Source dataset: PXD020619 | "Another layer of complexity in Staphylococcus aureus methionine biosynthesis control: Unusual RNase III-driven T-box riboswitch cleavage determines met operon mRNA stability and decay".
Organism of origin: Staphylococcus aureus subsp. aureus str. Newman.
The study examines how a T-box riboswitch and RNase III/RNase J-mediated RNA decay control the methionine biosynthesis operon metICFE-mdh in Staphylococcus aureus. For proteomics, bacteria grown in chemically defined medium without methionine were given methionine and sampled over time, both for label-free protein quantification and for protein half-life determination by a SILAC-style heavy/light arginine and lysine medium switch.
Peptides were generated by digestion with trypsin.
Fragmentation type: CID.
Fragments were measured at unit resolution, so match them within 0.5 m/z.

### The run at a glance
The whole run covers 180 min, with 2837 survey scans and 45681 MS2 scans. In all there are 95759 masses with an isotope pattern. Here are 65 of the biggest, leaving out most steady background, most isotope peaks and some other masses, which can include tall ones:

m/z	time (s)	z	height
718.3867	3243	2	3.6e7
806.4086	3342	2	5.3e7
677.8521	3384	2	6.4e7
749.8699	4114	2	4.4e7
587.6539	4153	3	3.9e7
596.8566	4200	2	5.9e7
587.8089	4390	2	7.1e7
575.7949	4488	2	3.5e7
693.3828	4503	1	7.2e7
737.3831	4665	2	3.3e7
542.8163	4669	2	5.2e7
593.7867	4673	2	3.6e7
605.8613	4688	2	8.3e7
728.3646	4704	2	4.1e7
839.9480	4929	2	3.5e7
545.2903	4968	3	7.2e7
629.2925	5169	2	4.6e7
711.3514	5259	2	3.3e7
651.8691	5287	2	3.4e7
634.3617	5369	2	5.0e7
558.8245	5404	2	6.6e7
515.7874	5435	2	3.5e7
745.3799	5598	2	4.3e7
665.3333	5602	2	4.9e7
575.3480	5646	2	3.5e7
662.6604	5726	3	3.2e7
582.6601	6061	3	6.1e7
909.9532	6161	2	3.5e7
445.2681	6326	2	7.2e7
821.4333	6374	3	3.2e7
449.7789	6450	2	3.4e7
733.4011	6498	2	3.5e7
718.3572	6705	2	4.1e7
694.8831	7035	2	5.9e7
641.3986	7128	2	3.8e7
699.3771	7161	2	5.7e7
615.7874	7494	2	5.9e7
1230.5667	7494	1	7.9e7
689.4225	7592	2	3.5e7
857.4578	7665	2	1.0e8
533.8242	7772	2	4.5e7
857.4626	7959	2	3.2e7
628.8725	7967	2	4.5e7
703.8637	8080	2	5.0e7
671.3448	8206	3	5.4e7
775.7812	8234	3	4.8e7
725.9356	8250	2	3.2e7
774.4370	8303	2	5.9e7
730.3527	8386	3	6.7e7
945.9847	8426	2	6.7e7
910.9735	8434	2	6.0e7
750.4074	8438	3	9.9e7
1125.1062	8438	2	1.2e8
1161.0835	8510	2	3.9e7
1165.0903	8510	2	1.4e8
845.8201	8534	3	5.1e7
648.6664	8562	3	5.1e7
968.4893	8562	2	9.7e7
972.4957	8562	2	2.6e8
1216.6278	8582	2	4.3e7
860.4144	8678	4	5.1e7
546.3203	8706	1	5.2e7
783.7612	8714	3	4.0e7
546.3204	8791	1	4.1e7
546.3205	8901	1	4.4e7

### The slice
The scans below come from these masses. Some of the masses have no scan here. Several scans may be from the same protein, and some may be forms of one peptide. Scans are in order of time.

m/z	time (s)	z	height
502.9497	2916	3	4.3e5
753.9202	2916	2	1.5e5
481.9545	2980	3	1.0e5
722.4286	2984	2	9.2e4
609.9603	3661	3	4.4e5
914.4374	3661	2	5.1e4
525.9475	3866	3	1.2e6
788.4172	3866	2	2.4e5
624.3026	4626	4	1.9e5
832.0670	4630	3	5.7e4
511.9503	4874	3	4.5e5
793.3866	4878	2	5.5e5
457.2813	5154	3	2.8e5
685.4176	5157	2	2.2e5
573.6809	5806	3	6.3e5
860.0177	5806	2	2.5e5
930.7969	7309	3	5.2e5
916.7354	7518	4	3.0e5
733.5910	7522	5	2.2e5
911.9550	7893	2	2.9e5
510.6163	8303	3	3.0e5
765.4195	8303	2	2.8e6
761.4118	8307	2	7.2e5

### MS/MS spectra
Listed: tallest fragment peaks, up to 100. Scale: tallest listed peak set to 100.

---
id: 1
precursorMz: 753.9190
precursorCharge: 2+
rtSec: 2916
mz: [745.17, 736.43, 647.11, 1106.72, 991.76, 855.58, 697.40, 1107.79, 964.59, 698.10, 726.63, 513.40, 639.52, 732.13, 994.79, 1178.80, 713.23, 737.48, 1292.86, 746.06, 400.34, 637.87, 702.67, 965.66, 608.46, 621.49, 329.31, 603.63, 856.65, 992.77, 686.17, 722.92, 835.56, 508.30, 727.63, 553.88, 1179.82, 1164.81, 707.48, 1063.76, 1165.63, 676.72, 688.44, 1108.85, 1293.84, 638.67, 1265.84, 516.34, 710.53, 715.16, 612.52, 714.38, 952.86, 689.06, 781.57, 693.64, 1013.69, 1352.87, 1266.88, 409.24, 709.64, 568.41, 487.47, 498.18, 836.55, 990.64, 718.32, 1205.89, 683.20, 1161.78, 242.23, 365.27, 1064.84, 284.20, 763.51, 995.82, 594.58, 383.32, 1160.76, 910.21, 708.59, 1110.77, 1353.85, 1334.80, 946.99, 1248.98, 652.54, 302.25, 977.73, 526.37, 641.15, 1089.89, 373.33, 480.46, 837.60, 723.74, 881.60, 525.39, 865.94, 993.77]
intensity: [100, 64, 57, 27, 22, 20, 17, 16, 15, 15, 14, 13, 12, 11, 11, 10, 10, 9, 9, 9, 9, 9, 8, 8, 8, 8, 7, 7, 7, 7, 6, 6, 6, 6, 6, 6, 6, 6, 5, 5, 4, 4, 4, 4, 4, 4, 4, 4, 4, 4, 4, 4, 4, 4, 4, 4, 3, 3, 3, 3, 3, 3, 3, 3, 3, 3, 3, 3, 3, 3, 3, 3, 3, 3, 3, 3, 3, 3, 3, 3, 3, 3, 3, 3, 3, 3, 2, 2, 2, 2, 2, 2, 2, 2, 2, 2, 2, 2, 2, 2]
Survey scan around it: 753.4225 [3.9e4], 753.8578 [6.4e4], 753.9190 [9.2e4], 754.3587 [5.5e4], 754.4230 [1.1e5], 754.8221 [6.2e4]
Peptide call: LTSVDK[+8.0142]ENVLASSK[+8.0142]
Posterior probability: 0.99
Runners-up: none in contention
Source protein: 3-isopropylmalate dehydrogenase (leuB, P65100)
Marked peaks: 745.17 (prec-H2O^2) | 647.11 (y12^2) | 1106.72 (y10) | 991.76 (y9) | 855.58 (y8) | 697.40 (y13^2) | 1107.79 (b10) | 726.63 (y7) | 513.40 (y5) | 994.79 (b9) | 1178.80 (b11) | 1292.86 (y12) | 400.34 (y4) | 329.31 (y3) | 856.65 (y8 M+1) | 992.77 (y9 M+1) | 727.63 (y7 M+1) | 1179.82 (b11 M+1) | 1108.85 (b10 M+1) | 1293.84 (y12 M+1) | 1265.84 (b12) | 516.34 (b5) | 612.52 (y6) | 781.57 (b7) | 1352.87 (b13) | 1266.88 (b12 M+1) | 1205.89 (y11) | 1161.78 (b11-NH3) | 242.23 (y2) | 763.51 (b7-H2O) | 995.82 (b9 M+1) | 1160.76 (b11-H2O) | 1353.85 (b13 M+1) | 1334.80 (b13-H2O) | 652.54 (b6) | 302.25 (b3) | 977.73 (b9-NH3) | 373.33 (a4)

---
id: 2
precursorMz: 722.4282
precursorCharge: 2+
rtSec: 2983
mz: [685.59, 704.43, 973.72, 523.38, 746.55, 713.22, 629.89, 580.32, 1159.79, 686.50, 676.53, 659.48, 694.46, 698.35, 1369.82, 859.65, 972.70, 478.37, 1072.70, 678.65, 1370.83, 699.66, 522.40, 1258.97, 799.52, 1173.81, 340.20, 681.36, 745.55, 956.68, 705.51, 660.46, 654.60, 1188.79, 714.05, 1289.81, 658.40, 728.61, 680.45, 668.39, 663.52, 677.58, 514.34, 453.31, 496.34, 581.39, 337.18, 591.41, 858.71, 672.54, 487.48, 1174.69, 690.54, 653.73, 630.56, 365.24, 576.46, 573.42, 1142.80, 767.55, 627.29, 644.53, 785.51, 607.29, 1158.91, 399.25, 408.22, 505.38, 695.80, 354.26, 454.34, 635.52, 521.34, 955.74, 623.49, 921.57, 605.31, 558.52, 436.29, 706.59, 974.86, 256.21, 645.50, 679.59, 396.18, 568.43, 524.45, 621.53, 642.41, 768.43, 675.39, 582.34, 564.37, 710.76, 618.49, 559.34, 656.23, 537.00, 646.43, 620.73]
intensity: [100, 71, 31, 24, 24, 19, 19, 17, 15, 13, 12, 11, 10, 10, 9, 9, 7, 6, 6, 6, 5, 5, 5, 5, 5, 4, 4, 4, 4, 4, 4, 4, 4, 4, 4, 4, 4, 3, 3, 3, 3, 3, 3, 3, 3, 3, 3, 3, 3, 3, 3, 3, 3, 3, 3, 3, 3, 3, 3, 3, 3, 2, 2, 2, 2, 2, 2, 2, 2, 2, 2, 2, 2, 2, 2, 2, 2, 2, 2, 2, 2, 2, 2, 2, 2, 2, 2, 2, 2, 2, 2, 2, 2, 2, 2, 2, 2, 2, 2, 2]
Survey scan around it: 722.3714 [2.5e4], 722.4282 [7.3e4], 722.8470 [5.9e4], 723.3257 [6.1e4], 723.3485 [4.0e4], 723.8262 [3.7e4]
Peptide call: GQVSVNISK[+8.0142]PGITK[+8.0142]
Posterior probability: 0.99
Runners-up: none in contention
Source protein: Capsular polysaccharide synthesis enzyme CapF (capF, A0A0H3KDF0)
Marked peaks: 973.72 (y9) | 523.38 (y5) | 746.55 (y7) | 713.22 (prec-H2O^2) | 629.89 (y12^2) | 580.32 (y11^2) | 1159.79 (y11) | 659.48 (y6) | 698.35 (b7) | 1369.82 (y13-NH3) | 859.65 (y8) | 1072.70 (y10) | 1370.83 (y13-NH3 M+1) | 681.36 (b7-NH3) | 956.68 (y9-NH3) | 660.46 (y6 M+1) | 1188.79 (b12) | 1289.81 (b13) | 728.61 (y7-H2O) | 680.45 (b7-H2O) | 453.31 (b5-H2O) | 1142.80 (y11-NH3) | 767.55 (b8-H2O) | 785.51 (b8) | 505.38 (y5-H2O) | 354.26 (b4-H2O) | 955.74 (y9-H2O) | 921.57 (b9) | 974.86 (y9 M+1) | 256.21 (y2) | 524.45 (y5 M+1)

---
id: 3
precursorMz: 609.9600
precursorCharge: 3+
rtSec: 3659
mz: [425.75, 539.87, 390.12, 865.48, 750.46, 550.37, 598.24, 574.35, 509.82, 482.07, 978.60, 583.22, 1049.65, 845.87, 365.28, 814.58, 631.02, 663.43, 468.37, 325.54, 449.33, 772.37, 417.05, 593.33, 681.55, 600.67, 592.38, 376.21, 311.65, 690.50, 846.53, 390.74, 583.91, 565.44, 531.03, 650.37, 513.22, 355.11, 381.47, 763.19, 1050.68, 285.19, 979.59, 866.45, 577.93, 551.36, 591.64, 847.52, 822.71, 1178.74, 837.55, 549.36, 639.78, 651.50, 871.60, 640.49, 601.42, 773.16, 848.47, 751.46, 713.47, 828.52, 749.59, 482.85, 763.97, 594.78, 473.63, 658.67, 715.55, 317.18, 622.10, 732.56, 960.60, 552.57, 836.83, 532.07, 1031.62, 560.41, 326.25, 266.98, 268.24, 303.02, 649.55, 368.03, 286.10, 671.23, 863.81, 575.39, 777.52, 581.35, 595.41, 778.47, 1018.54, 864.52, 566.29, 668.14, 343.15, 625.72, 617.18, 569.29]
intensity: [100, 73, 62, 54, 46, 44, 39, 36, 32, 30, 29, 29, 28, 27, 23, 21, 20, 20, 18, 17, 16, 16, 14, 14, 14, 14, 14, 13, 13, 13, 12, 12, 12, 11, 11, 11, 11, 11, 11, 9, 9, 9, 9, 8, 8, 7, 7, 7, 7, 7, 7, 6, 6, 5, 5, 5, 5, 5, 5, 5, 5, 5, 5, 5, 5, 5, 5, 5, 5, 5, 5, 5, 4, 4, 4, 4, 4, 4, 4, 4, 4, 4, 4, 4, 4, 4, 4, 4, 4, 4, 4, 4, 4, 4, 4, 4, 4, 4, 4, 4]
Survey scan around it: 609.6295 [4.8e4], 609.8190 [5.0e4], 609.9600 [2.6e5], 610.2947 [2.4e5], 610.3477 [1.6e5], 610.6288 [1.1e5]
Peptide call: HFNNHEALDSLTYTR[+10.0083]
Posterior probability: 0.99
Runners-up: none in contention
Source protein: 3-isopropylmalate dehydrogenase (leuB, P65100)
Marked peaks: 425.75 (b7^2) | 539.87 (b9^2) | 390.12 (b6^2) | 865.48 (y7) | 750.46 (y6) | 550.37 (y4) | 574.35 (b10-H2O^2) | 482.07 (b8^2) | 978.60 (y8) | 583.22 (b10^2) | 1049.65 (y9) | 845.87 (y14^2) | 631.02 (b11-H2O^2) | 663.43 (y5) | 449.33 (y3) | 681.55 (b12-H2O^2) | 690.50 (b12^2) | 531.03 (b9-H2O^2) | 650.37 (b5) | 513.22 (b4) | 1050.68 (y9 M+1) | 285.19 (b2) | 979.59 (y8 M+1) | 866.45 (y7 M+1) | 551.36 (y4 M+1) | 1178.74 (y10) | 651.50 (b5 M+1) | 751.46 (y6 M+1) | 715.55 (y12^2) | 268.24 (y2-H2O)

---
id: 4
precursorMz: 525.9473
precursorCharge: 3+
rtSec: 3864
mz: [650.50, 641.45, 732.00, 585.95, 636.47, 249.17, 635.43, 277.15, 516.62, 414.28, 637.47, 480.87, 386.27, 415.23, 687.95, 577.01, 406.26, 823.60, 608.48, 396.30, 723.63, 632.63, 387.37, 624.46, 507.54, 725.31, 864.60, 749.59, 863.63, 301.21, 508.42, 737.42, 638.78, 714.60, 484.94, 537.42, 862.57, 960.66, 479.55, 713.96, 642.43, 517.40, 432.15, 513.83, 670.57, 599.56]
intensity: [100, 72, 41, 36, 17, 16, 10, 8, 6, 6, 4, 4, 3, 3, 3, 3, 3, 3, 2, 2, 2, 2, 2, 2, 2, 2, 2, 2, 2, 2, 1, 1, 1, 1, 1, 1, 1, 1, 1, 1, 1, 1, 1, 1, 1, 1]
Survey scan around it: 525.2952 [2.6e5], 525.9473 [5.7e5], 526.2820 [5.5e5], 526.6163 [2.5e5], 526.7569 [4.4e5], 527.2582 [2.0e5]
Peptide call: LYEPIHGSAPDIAGK[+8.0142]
Posterior probability: 0.99
Runners-up: none in contention
Source protein: 3-isopropylmalate dehydrogenase (leuB, P65100)
Marked peaks: 650.50 (y13^2) | 641.45 (y13-H2O^2) | 732.00 (y14^2) | 585.95 (y12^2) | 249.17 (a2) | 277.15 (b2) | 480.87 (y10^2) | 577.01 (y12-H2O^2) | 406.26 (b3) | 823.60 (y9) | 608.48 (y6) | 396.30 (y4)

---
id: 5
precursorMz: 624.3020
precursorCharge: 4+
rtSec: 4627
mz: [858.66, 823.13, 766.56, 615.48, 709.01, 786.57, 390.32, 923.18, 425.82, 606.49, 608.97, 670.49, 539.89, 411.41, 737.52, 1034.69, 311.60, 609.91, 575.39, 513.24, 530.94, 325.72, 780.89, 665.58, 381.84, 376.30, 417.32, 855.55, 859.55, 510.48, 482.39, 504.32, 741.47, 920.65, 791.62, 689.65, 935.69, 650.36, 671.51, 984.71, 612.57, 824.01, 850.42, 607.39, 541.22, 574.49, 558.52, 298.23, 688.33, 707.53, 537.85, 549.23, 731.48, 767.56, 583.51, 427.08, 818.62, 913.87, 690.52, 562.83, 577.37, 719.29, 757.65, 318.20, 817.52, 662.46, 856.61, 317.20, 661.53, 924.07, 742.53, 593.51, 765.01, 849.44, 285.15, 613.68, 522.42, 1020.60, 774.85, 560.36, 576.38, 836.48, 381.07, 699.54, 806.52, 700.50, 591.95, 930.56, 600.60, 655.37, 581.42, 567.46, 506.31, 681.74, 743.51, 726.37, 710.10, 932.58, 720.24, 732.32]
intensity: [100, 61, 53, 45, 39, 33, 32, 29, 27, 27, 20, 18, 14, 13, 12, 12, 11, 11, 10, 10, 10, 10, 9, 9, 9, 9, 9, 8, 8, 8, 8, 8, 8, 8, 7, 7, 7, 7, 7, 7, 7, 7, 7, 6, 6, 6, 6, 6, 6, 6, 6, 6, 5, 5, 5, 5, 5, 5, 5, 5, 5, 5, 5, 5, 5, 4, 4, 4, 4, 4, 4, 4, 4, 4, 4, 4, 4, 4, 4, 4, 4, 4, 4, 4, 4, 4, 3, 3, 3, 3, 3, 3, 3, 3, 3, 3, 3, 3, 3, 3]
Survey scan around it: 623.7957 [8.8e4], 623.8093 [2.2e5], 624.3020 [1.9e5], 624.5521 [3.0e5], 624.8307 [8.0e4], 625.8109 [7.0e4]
Against scan 3, this peptide measures about 666.32 Da heavier. Shared peaks include that scan's b2, b4, b5, b6^2, b7^2 and b9^2.
Peptide call: HFNNHEALDSLTYTR[+10.0083]EEIER[+10.0083]
Posterior probability: 0.99
Runners-up: none in contention
Source protein: 3-isopropylmalate dehydrogenase (leuB, P65100)
Marked peaks: 858.66 (y14^2) | 823.13 (y13^2) | 766.56 (y12^2) | 709.01 (y11^2) | 786.57 (y19^3) | 390.32 (b6^2) | 923.18 (y15^2) | 425.82 (b7^2) | 608.97 (y9^2) | 539.89 (b9^2) | 737.52 (y18^3) | 1034.69 (b17^2) | 513.24 (b4) | 325.72 (b5^2) | 665.58 (y10^2) | 650.36 (b5) | 850.42 (b7) | 285.15 (b2)

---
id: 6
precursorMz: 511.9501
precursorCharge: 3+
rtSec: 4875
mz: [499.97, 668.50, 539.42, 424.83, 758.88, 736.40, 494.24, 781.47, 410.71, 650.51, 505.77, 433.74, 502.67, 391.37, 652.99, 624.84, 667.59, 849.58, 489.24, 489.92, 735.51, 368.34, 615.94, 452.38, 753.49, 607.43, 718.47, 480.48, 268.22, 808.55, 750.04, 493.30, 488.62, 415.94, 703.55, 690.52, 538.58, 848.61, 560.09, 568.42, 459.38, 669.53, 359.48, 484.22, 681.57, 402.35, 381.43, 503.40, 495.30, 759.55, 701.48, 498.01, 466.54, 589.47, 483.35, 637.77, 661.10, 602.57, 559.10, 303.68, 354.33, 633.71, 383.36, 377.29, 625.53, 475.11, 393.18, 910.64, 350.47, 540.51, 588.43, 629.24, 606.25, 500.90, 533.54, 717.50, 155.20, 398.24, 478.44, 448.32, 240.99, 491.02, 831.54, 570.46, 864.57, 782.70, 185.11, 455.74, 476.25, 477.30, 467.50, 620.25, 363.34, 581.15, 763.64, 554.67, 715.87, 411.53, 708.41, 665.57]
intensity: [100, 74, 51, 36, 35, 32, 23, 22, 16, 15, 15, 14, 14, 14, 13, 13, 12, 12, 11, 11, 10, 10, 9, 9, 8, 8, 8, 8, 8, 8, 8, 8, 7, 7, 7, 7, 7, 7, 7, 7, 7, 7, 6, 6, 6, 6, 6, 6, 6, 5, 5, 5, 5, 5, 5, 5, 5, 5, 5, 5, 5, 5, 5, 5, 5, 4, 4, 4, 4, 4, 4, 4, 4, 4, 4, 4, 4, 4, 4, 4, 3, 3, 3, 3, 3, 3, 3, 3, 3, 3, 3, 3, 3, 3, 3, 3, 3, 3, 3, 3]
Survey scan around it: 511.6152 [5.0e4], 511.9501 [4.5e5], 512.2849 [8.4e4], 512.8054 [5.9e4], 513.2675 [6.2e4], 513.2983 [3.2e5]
Peptide call: QTK[+8.0142]EEELESALLK[+8.0142]
Posterior probability: 0.99
Runners-up: none in contention
Source protein: Capsular polysaccharide synthesis enzyme CapF (capF, A0A0H3KDF0)
Marked peaks: 668.50 (y6) | 539.42 (y5) | 424.83 (b7-H2O^2) | 781.47 (y7) | 433.74 (b7^2) | 391.37 (y7^2) | 652.99 (y11^2) | 624.84 (b11-H2O^2) | 489.24 (b8-H2O^2) | 368.34 (b6-H2O^2) | 452.38 (y4) | 753.49 (b6) | 607.43 (b5-NH3) | 268.22 (y2) | 669.53 (y6 M+1) | 381.43 (y3) | 910.64 (y8) | 540.51 (y5 M+1) | 155.20 (y1)

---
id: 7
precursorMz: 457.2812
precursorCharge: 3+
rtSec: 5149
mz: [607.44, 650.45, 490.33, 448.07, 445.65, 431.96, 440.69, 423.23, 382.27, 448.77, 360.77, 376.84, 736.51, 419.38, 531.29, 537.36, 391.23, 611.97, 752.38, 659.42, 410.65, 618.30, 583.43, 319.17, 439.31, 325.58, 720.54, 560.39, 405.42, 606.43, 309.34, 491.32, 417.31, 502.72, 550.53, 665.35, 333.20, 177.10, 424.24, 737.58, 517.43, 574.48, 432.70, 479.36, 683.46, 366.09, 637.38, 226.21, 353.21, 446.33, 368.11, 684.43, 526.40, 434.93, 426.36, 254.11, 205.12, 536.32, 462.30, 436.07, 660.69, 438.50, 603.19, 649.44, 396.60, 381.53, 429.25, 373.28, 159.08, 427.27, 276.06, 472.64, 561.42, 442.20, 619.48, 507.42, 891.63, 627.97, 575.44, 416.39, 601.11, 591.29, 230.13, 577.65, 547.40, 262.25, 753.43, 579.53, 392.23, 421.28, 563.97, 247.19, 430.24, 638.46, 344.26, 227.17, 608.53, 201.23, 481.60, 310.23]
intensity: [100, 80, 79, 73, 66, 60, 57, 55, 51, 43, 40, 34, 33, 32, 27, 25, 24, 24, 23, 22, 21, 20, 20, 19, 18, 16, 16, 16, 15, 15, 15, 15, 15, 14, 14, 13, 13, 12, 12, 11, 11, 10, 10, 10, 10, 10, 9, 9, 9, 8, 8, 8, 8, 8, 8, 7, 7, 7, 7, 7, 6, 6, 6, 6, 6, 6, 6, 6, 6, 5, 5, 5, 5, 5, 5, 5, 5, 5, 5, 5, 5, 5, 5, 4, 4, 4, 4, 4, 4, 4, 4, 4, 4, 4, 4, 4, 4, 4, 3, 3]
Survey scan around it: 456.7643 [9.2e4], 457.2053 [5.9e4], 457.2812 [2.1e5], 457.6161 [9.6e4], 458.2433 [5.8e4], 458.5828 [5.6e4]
Peptide call: R[+10.0083]ADAILLGAIGGPK[+8.0142]
Posterior probability: 0.99
Runners-up: none in contention
Source protein: 3-isopropylmalate dehydrogenase (leuB, P65100)
Marked peaks: 607.44 (y7) | 650.45 (b6) | 382.27 (b7^2) | 360.77 (y8^2) | 531.29 (b11^2) | 537.36 (b5) | 410.65 (b8^2) | 720.54 (y8) | 309.34 (y3) | 417.31 (y9^2) | 502.72 (b10^2) | 550.53 (y6) | 177.10 (b3^2) | 479.36 (y5) | 366.09 (y4) | 353.21 (b3) | 446.33 (b9^2) | 891.63 (b9)

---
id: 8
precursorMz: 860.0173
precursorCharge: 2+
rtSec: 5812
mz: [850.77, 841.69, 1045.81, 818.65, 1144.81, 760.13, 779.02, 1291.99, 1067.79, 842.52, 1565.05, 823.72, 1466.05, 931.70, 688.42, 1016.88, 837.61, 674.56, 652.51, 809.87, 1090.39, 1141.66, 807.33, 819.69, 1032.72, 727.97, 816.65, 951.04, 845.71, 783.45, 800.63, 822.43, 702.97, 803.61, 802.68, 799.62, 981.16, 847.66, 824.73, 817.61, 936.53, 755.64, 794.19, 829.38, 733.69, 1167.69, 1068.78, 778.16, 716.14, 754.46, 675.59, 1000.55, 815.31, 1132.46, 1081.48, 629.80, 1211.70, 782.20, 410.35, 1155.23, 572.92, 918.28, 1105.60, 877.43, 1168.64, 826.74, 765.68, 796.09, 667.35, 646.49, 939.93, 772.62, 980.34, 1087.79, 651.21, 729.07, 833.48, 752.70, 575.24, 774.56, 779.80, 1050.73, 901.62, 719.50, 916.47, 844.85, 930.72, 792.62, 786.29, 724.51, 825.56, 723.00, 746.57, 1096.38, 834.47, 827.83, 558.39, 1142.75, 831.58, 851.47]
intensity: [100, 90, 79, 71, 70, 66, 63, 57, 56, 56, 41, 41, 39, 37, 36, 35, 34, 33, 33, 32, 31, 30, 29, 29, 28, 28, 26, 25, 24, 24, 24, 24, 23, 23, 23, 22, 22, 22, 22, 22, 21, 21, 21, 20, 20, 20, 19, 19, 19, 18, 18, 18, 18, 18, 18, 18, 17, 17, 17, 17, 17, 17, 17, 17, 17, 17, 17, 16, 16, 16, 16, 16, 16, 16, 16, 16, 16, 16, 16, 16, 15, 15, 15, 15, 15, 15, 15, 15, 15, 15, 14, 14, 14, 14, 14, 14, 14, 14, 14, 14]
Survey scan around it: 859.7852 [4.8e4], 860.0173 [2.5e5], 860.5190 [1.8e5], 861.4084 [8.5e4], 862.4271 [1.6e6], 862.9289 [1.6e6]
Peptide call: SLNLFVNIR[+10.0083]PTTVVK[+8.0142]
Posterior probability: 0.99
Runners-up: none in contention
Source protein: a variant or close relative of 3-isopropylmalate dehydrogenase (leuB, P65100)
Marked peaks: 1045.81 (y9) | 818.65 (y7) | 1144.81 (y10) | 760.13 (y13^2) | 1291.99 (y11) | 1067.79 (b9) | 1565.05 (b14) | 1466.05 (b13) | 931.70 (y8) | 674.56 (b6) | 652.51 (y6) | 819.69 (y7 M+1) | 816.65 (y14^2) | 800.63 (y7-H2O) | 1068.78 (b9 M+1) | 675.59 (b6 M+1) | 410.35 (b4-H2O) | 646.49 (a6 or y11^2) | 1050.73 (b9-NH3) | 901.62 (b8) | 558.39 (b5-NH3)

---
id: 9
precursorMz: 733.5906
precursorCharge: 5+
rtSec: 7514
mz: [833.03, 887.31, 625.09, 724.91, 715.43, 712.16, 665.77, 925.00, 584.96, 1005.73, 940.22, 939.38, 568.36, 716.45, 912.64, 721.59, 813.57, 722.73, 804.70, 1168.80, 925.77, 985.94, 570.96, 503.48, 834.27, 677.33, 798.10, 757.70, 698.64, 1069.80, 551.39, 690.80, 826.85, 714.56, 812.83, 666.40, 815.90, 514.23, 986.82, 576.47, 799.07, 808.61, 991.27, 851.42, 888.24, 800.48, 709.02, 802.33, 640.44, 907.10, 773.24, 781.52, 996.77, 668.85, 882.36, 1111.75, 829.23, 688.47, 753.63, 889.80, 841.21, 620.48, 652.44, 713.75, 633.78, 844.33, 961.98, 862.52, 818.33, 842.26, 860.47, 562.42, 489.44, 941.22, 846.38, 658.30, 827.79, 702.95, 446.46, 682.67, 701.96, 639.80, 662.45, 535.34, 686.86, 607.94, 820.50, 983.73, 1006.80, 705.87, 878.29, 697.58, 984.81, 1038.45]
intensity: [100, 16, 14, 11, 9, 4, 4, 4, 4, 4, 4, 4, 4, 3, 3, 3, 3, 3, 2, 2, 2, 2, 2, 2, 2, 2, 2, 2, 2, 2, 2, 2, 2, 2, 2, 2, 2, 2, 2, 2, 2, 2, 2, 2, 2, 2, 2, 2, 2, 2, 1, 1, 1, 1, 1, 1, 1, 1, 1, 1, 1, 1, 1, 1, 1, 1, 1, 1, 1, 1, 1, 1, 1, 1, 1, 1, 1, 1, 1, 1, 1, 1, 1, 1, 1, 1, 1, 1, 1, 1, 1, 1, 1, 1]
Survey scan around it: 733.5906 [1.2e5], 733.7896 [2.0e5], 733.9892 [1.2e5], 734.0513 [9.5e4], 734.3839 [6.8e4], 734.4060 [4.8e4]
Peptide call: K[+8.0142]VVNEVSQLYPEVTVNHLLVDAC[+57.0215]SMHLITNPK[+8.0142]
Posterior probability: 0.45
Runners-up: none in contention
Source protein: 3-isopropylmalate dehydrogenase (leuB, P65100), if the peptide is right
Marked peaks: 833.03 (y22^3) | 887.31 (y23^3) | 584.96 (b10^2) | 1005.73 (b9) | 1168.80 (b10) | 985.94 (y17^2) | 503.48 (b9^2) | 677.33 (b6) | 798.10 (b14^2) | 1006.80 (b9 M+1)

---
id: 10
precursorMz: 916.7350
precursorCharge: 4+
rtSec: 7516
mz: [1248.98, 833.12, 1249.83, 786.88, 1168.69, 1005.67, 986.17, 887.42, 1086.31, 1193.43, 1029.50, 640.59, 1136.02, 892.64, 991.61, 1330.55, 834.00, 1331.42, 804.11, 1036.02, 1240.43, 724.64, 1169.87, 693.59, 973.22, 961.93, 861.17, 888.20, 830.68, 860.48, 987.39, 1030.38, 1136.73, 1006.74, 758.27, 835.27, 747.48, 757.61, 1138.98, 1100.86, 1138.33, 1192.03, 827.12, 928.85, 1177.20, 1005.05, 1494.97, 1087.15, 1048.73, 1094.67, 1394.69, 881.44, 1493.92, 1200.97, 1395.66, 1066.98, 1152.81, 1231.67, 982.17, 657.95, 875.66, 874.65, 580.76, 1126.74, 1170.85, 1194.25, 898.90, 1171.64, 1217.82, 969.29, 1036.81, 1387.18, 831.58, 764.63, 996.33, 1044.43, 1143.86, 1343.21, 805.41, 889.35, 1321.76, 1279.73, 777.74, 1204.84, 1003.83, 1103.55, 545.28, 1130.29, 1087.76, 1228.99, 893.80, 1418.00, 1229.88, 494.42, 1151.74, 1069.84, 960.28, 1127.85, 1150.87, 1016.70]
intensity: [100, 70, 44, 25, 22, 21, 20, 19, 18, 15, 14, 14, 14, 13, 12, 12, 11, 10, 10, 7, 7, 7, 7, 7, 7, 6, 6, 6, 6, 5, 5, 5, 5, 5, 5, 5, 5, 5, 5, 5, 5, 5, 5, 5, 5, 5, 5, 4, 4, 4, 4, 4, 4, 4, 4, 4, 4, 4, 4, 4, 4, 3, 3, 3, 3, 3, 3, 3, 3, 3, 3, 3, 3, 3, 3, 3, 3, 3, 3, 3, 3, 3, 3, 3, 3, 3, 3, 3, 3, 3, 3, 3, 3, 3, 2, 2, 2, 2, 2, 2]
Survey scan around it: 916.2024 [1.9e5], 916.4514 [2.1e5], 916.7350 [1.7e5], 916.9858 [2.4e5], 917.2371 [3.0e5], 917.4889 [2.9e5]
Peptide call: K[+8.0142]VVNEVSQLYPEVTVNHLLVDAC[+57.0215]SMHLITNPK[+8.0142]
Posterior probability: 0.99
Runners-up: none in contention
Source protein: 3-isopropylmalate dehydrogenase (leuB, P65100)
Marked peaks: 1248.98 (y22^2) | 833.12 (y22^3) | 1168.69 (b10) | 1005.67 (b9) | 986.17 (y17^2) | 887.42 (y23^3) | 1086.31 (y19^2 or b19^2) | 1193.43 (b21^2) | 640.59 (y11^2) | 1136.02 (b20^2 or y20^2) | 892.64 (b8) | 991.61 (b26^3) | 1330.55 (y23^2) | 804.11 (y14^2) | 1169.87 (b10 M+1) | 693.59 (y6) | 830.68 (y7) | 1006.74 (b9 M+1) | 1048.73 (y9) | 831.58 (y7 M+1) | 764.63 (b7) | 1279.73 (y11) | 893.80 (b8 M+1)

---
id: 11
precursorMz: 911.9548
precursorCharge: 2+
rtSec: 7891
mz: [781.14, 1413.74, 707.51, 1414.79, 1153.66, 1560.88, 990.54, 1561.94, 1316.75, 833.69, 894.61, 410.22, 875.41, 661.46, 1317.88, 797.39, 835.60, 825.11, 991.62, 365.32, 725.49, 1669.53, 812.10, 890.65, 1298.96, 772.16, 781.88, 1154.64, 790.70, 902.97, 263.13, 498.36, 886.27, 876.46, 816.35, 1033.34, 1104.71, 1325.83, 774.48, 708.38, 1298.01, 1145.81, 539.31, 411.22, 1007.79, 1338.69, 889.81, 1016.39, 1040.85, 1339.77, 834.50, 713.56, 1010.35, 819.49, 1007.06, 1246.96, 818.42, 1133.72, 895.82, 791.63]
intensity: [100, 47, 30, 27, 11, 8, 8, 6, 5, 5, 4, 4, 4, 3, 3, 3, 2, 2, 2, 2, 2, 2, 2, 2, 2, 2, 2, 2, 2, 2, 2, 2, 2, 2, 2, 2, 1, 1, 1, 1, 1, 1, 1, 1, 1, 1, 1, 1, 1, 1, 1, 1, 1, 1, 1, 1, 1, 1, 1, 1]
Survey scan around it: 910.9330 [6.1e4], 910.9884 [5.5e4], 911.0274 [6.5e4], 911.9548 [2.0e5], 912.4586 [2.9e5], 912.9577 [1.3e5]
Peptide call: YVFPYYDTLYTLEK[+8.0142]
Posterior probability: 0.99
Runners-up: none in contention
Source protein: Uncharacterized protein (NWMN_0583, A0A0H3KB96)
Marked peaks: 781.14 (y12^2) | 1413.74 (y11) | 707.51 (y11^2) | 1414.79 (y11 M+1) | 1153.66 (y9) | 1560.88 (y12) | 990.54 (y8) | 1561.94 (y12 M+1) | 1316.75 (y10) | 410.22 (b3) | 875.41 (y7) | 661.46 (y5) | 1317.88 (y10 M+1) | 991.62 (y8 M+1) | 1154.64 (y9 M+1) | 498.36 (y4) | 876.46 (y7 M+1) | 774.48 (y6) | 411.22 (b3 M+1)

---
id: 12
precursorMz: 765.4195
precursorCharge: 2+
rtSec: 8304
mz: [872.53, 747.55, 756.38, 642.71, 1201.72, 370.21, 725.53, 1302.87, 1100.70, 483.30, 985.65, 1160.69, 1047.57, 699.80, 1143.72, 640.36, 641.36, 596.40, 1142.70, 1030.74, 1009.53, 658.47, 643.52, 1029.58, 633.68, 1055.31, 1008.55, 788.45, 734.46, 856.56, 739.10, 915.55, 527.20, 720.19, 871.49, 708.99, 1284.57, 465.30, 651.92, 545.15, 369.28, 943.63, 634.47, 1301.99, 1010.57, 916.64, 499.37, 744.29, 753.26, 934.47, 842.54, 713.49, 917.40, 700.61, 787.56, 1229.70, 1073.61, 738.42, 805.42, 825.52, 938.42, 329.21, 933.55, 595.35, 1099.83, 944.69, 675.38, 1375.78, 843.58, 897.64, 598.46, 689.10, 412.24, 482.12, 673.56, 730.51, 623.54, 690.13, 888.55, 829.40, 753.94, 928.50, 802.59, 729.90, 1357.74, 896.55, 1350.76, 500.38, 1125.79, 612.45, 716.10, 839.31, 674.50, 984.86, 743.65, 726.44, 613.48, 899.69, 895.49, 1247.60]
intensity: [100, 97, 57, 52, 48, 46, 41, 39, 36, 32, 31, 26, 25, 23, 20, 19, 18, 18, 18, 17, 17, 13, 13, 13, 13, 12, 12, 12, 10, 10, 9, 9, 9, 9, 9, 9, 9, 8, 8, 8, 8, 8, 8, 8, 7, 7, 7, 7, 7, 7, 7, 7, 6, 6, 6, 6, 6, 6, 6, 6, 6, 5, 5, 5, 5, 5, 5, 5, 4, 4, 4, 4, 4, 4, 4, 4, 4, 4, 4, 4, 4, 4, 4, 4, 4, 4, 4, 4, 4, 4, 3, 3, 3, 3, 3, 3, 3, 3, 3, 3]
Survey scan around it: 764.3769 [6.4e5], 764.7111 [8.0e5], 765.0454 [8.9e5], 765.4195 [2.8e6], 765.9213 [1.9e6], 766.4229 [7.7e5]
Peptide call: LNTTDIFEILSQK[+8.0142]
Posterior probability: 0.99
Runners-up: none in contention
Source protein: 3-isopropylmalate dehydrogenase (leuB, P65100)
Marked peaks: 872.53 (y7) | 756.38 (prec-H2O^2) | 1201.72 (y10) | 370.21 (y3) | 725.53 (y6) | 1302.87 (y11) | 1100.70 (y9) | 483.30 (y4) | 985.65 (y8) | 1160.69 (b10) | 1047.57 (b9) | 1143.72 (b10-NH3) | 640.36 (b6-H2O) | 596.40 (y5) | 1142.70 (b10-H2O) | 658.47 (b6) | 1029.58 (b9-H2O) | 788.45 (b7-NH3) | 527.20 (b5-H2O) | 708.99 (y12^2) | 465.30 (y4-H2O) | 651.92 (y11^2) | 934.47 (b8) | 1229.70 (b11-H2O) | 805.42 (b7) | 329.21 (b3) | 1375.78 (b12) | 412.24 (b4-H2O) | 1357.74 (b12-H2O) | 726.44 (y6 M+1)

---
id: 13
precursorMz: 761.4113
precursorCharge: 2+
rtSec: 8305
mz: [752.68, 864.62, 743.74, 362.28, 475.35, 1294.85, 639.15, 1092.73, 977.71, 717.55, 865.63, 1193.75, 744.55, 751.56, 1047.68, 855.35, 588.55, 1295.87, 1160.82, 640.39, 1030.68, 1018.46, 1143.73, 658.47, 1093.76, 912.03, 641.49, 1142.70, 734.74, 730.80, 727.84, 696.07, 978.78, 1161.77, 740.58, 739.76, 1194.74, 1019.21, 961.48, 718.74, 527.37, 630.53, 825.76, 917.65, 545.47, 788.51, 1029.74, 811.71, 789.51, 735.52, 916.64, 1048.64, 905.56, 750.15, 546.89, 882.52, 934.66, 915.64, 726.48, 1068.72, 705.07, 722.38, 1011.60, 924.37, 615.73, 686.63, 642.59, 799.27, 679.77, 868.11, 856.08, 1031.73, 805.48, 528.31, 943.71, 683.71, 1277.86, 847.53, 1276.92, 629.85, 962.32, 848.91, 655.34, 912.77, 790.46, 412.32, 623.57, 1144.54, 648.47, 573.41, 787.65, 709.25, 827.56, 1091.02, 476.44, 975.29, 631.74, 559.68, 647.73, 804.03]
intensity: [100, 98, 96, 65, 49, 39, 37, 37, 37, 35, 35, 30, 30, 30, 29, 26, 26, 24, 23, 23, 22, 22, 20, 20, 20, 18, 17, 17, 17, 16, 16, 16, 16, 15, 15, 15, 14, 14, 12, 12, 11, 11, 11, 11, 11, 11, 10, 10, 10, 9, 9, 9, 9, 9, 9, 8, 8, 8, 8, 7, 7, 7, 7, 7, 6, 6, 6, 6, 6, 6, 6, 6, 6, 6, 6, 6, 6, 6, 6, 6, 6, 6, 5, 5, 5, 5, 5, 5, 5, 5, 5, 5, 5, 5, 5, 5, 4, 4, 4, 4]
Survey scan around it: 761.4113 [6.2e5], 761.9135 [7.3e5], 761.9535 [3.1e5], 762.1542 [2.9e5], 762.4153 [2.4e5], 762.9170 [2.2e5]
Relative to scan 12, the neutral mass is about 8.02 Da lighter. Recurring here: scan 12's b6, b7, b8, b9 and b10. Shifted by that mass: that scan's y3 to 362.28, y4 to 475.35, y5 to 588.55, y6 to 717.55, y7 to 864.62.
Peptide call: LNTTDIFEILSQK
Posterior probability: 0.99
Runners-up: none in contention
Source protein: 3-isopropylmalate dehydrogenase (leuB, P65100)
Marked peaks: 752.68 (prec-H2O^2) | 864.62 (y7) | 362.28 (y3) | 475.35 (y4) | 1294.85 (y11) | 639.15 (y11-H2O^2) | 1092.73 (y9) | 977.71 (y8) | 717.55 (y6) | 865.63 (y7 M+1) | 1193.75 (y10) | 1047.68 (b9) | 588.55 (y5) | 1295.87 (y11 M+1) | 1160.82 (b10) | 1030.68 (b9-NH3) | 1143.73 (b10-NH3) | 658.47 (b6) | 1093.76 (y9 M+1) | 1142.70 (b10-H2O) | 978.78 (y8 M+1) | 1161.77 (b10 M+1) | 1194.74 (y10 M+1) | 718.74 (y6 M+1) | 527.37 (b5-H2O) | 917.65 (b8-NH3) | 545.47 (b5) | 788.51 (b7-NH3) | 1029.74 (b9-H2O) | 916.64 (b8-H2O) | 1048.64 (b9 M+1) | 546.89 (y9^2) | 934.66 (b8) | 705.07 (y12^2) | 1031.73 (b9-NH3 M+1) | 805.48 (b7) | 1277.86 (y11-NH3) | 847.53 (y7-NH3) | 412.32 (b4-H2O) | 1144.54 (b10-NH3 M+1) | 476.44 (y4 M+1)

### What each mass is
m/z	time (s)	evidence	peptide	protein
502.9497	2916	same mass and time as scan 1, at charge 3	LTSVDK[+8.0142]ENVLASSK[+8.0142]	leuB
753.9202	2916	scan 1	LTSVDK[+8.0142]ENVLASSK[+8.0142]	leuB
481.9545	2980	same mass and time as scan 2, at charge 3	GQVSVNISK[+8.0142]PGITK[+8.0142]	capF
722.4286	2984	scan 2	GQVSVNISK[+8.0142]PGITK[+8.0142]	capF
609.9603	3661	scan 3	HFNNHEALDSLTYTR[+10.0083]	leuB
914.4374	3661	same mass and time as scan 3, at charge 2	HFNNHEALDSLTYTR[+10.0083]	leuB
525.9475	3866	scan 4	LYEPIHGSAPDIAGK[+8.0142]	leuB
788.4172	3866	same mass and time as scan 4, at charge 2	LYEPIHGSAPDIAGK[+8.0142]	leuB
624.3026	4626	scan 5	HFNNHEALDSLTYTR[+10.0083]EEIER[+10.0083]	leuB
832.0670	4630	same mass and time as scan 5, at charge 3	HFNNHEALDSLTYTR[+10.0083]EEIER[+10.0083]	leuB
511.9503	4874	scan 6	QTK[+8.0142]EEELESALLK[+8.0142]	capF
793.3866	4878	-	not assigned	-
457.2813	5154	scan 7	R[+10.0083]ADAILLGAIGGPK[+8.0142]	leuB
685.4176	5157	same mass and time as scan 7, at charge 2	R[+10.0083]ADAILLGAIGGPK[+8.0142]	leuB
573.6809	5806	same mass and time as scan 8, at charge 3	SLNLFVNIR[+10.0083]PTTVVK[+8.0142]	a variant or close relative of leuB
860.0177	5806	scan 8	SLNLFVNIR[+10.0083]PTTVVK[+8.0142]	a variant or close relative of leuB
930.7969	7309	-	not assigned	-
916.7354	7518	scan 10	K[+8.0142]VVNEVSQLYPEVTVNHLLVDAC[+57.0215]SMHLITNPK[+8.0142]	leuB
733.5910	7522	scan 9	K[+8.0142]VVNEVSQLYPEVTVNHLLVDAC[+57.0215]SMHLITNPK[+8.0142] (only a guess)	leuB, if the peptide is right
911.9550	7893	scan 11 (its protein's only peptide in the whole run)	YVFPYYDTLYTLEK[+8.0142]	Uncharacterized protein (A0A0H3KB96) (rests on one peptide)
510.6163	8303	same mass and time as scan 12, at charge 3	LNTTDIFEILSQK[+8.0142]	leuB
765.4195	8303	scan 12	LNTTDIFEILSQK[+8.0142]	leuB
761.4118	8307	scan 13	LNTTDIFEILSQK	leuB

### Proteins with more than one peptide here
- Scans 1, 3, 4, 5, 7, 8, 10, 12 and 13: 8 peptides of 3-isopropylmalate dehydrogenase (leuB, P65100) or of its close relatives. Scan 9 may belong here too.
- Scans 2 and 6: 2 peptides of Capsular polysaccharide synthesis enzyme CapF (capF, A0A0H3KDF0). These scans cover residues 34-46 and 272-285 of its 369 residues.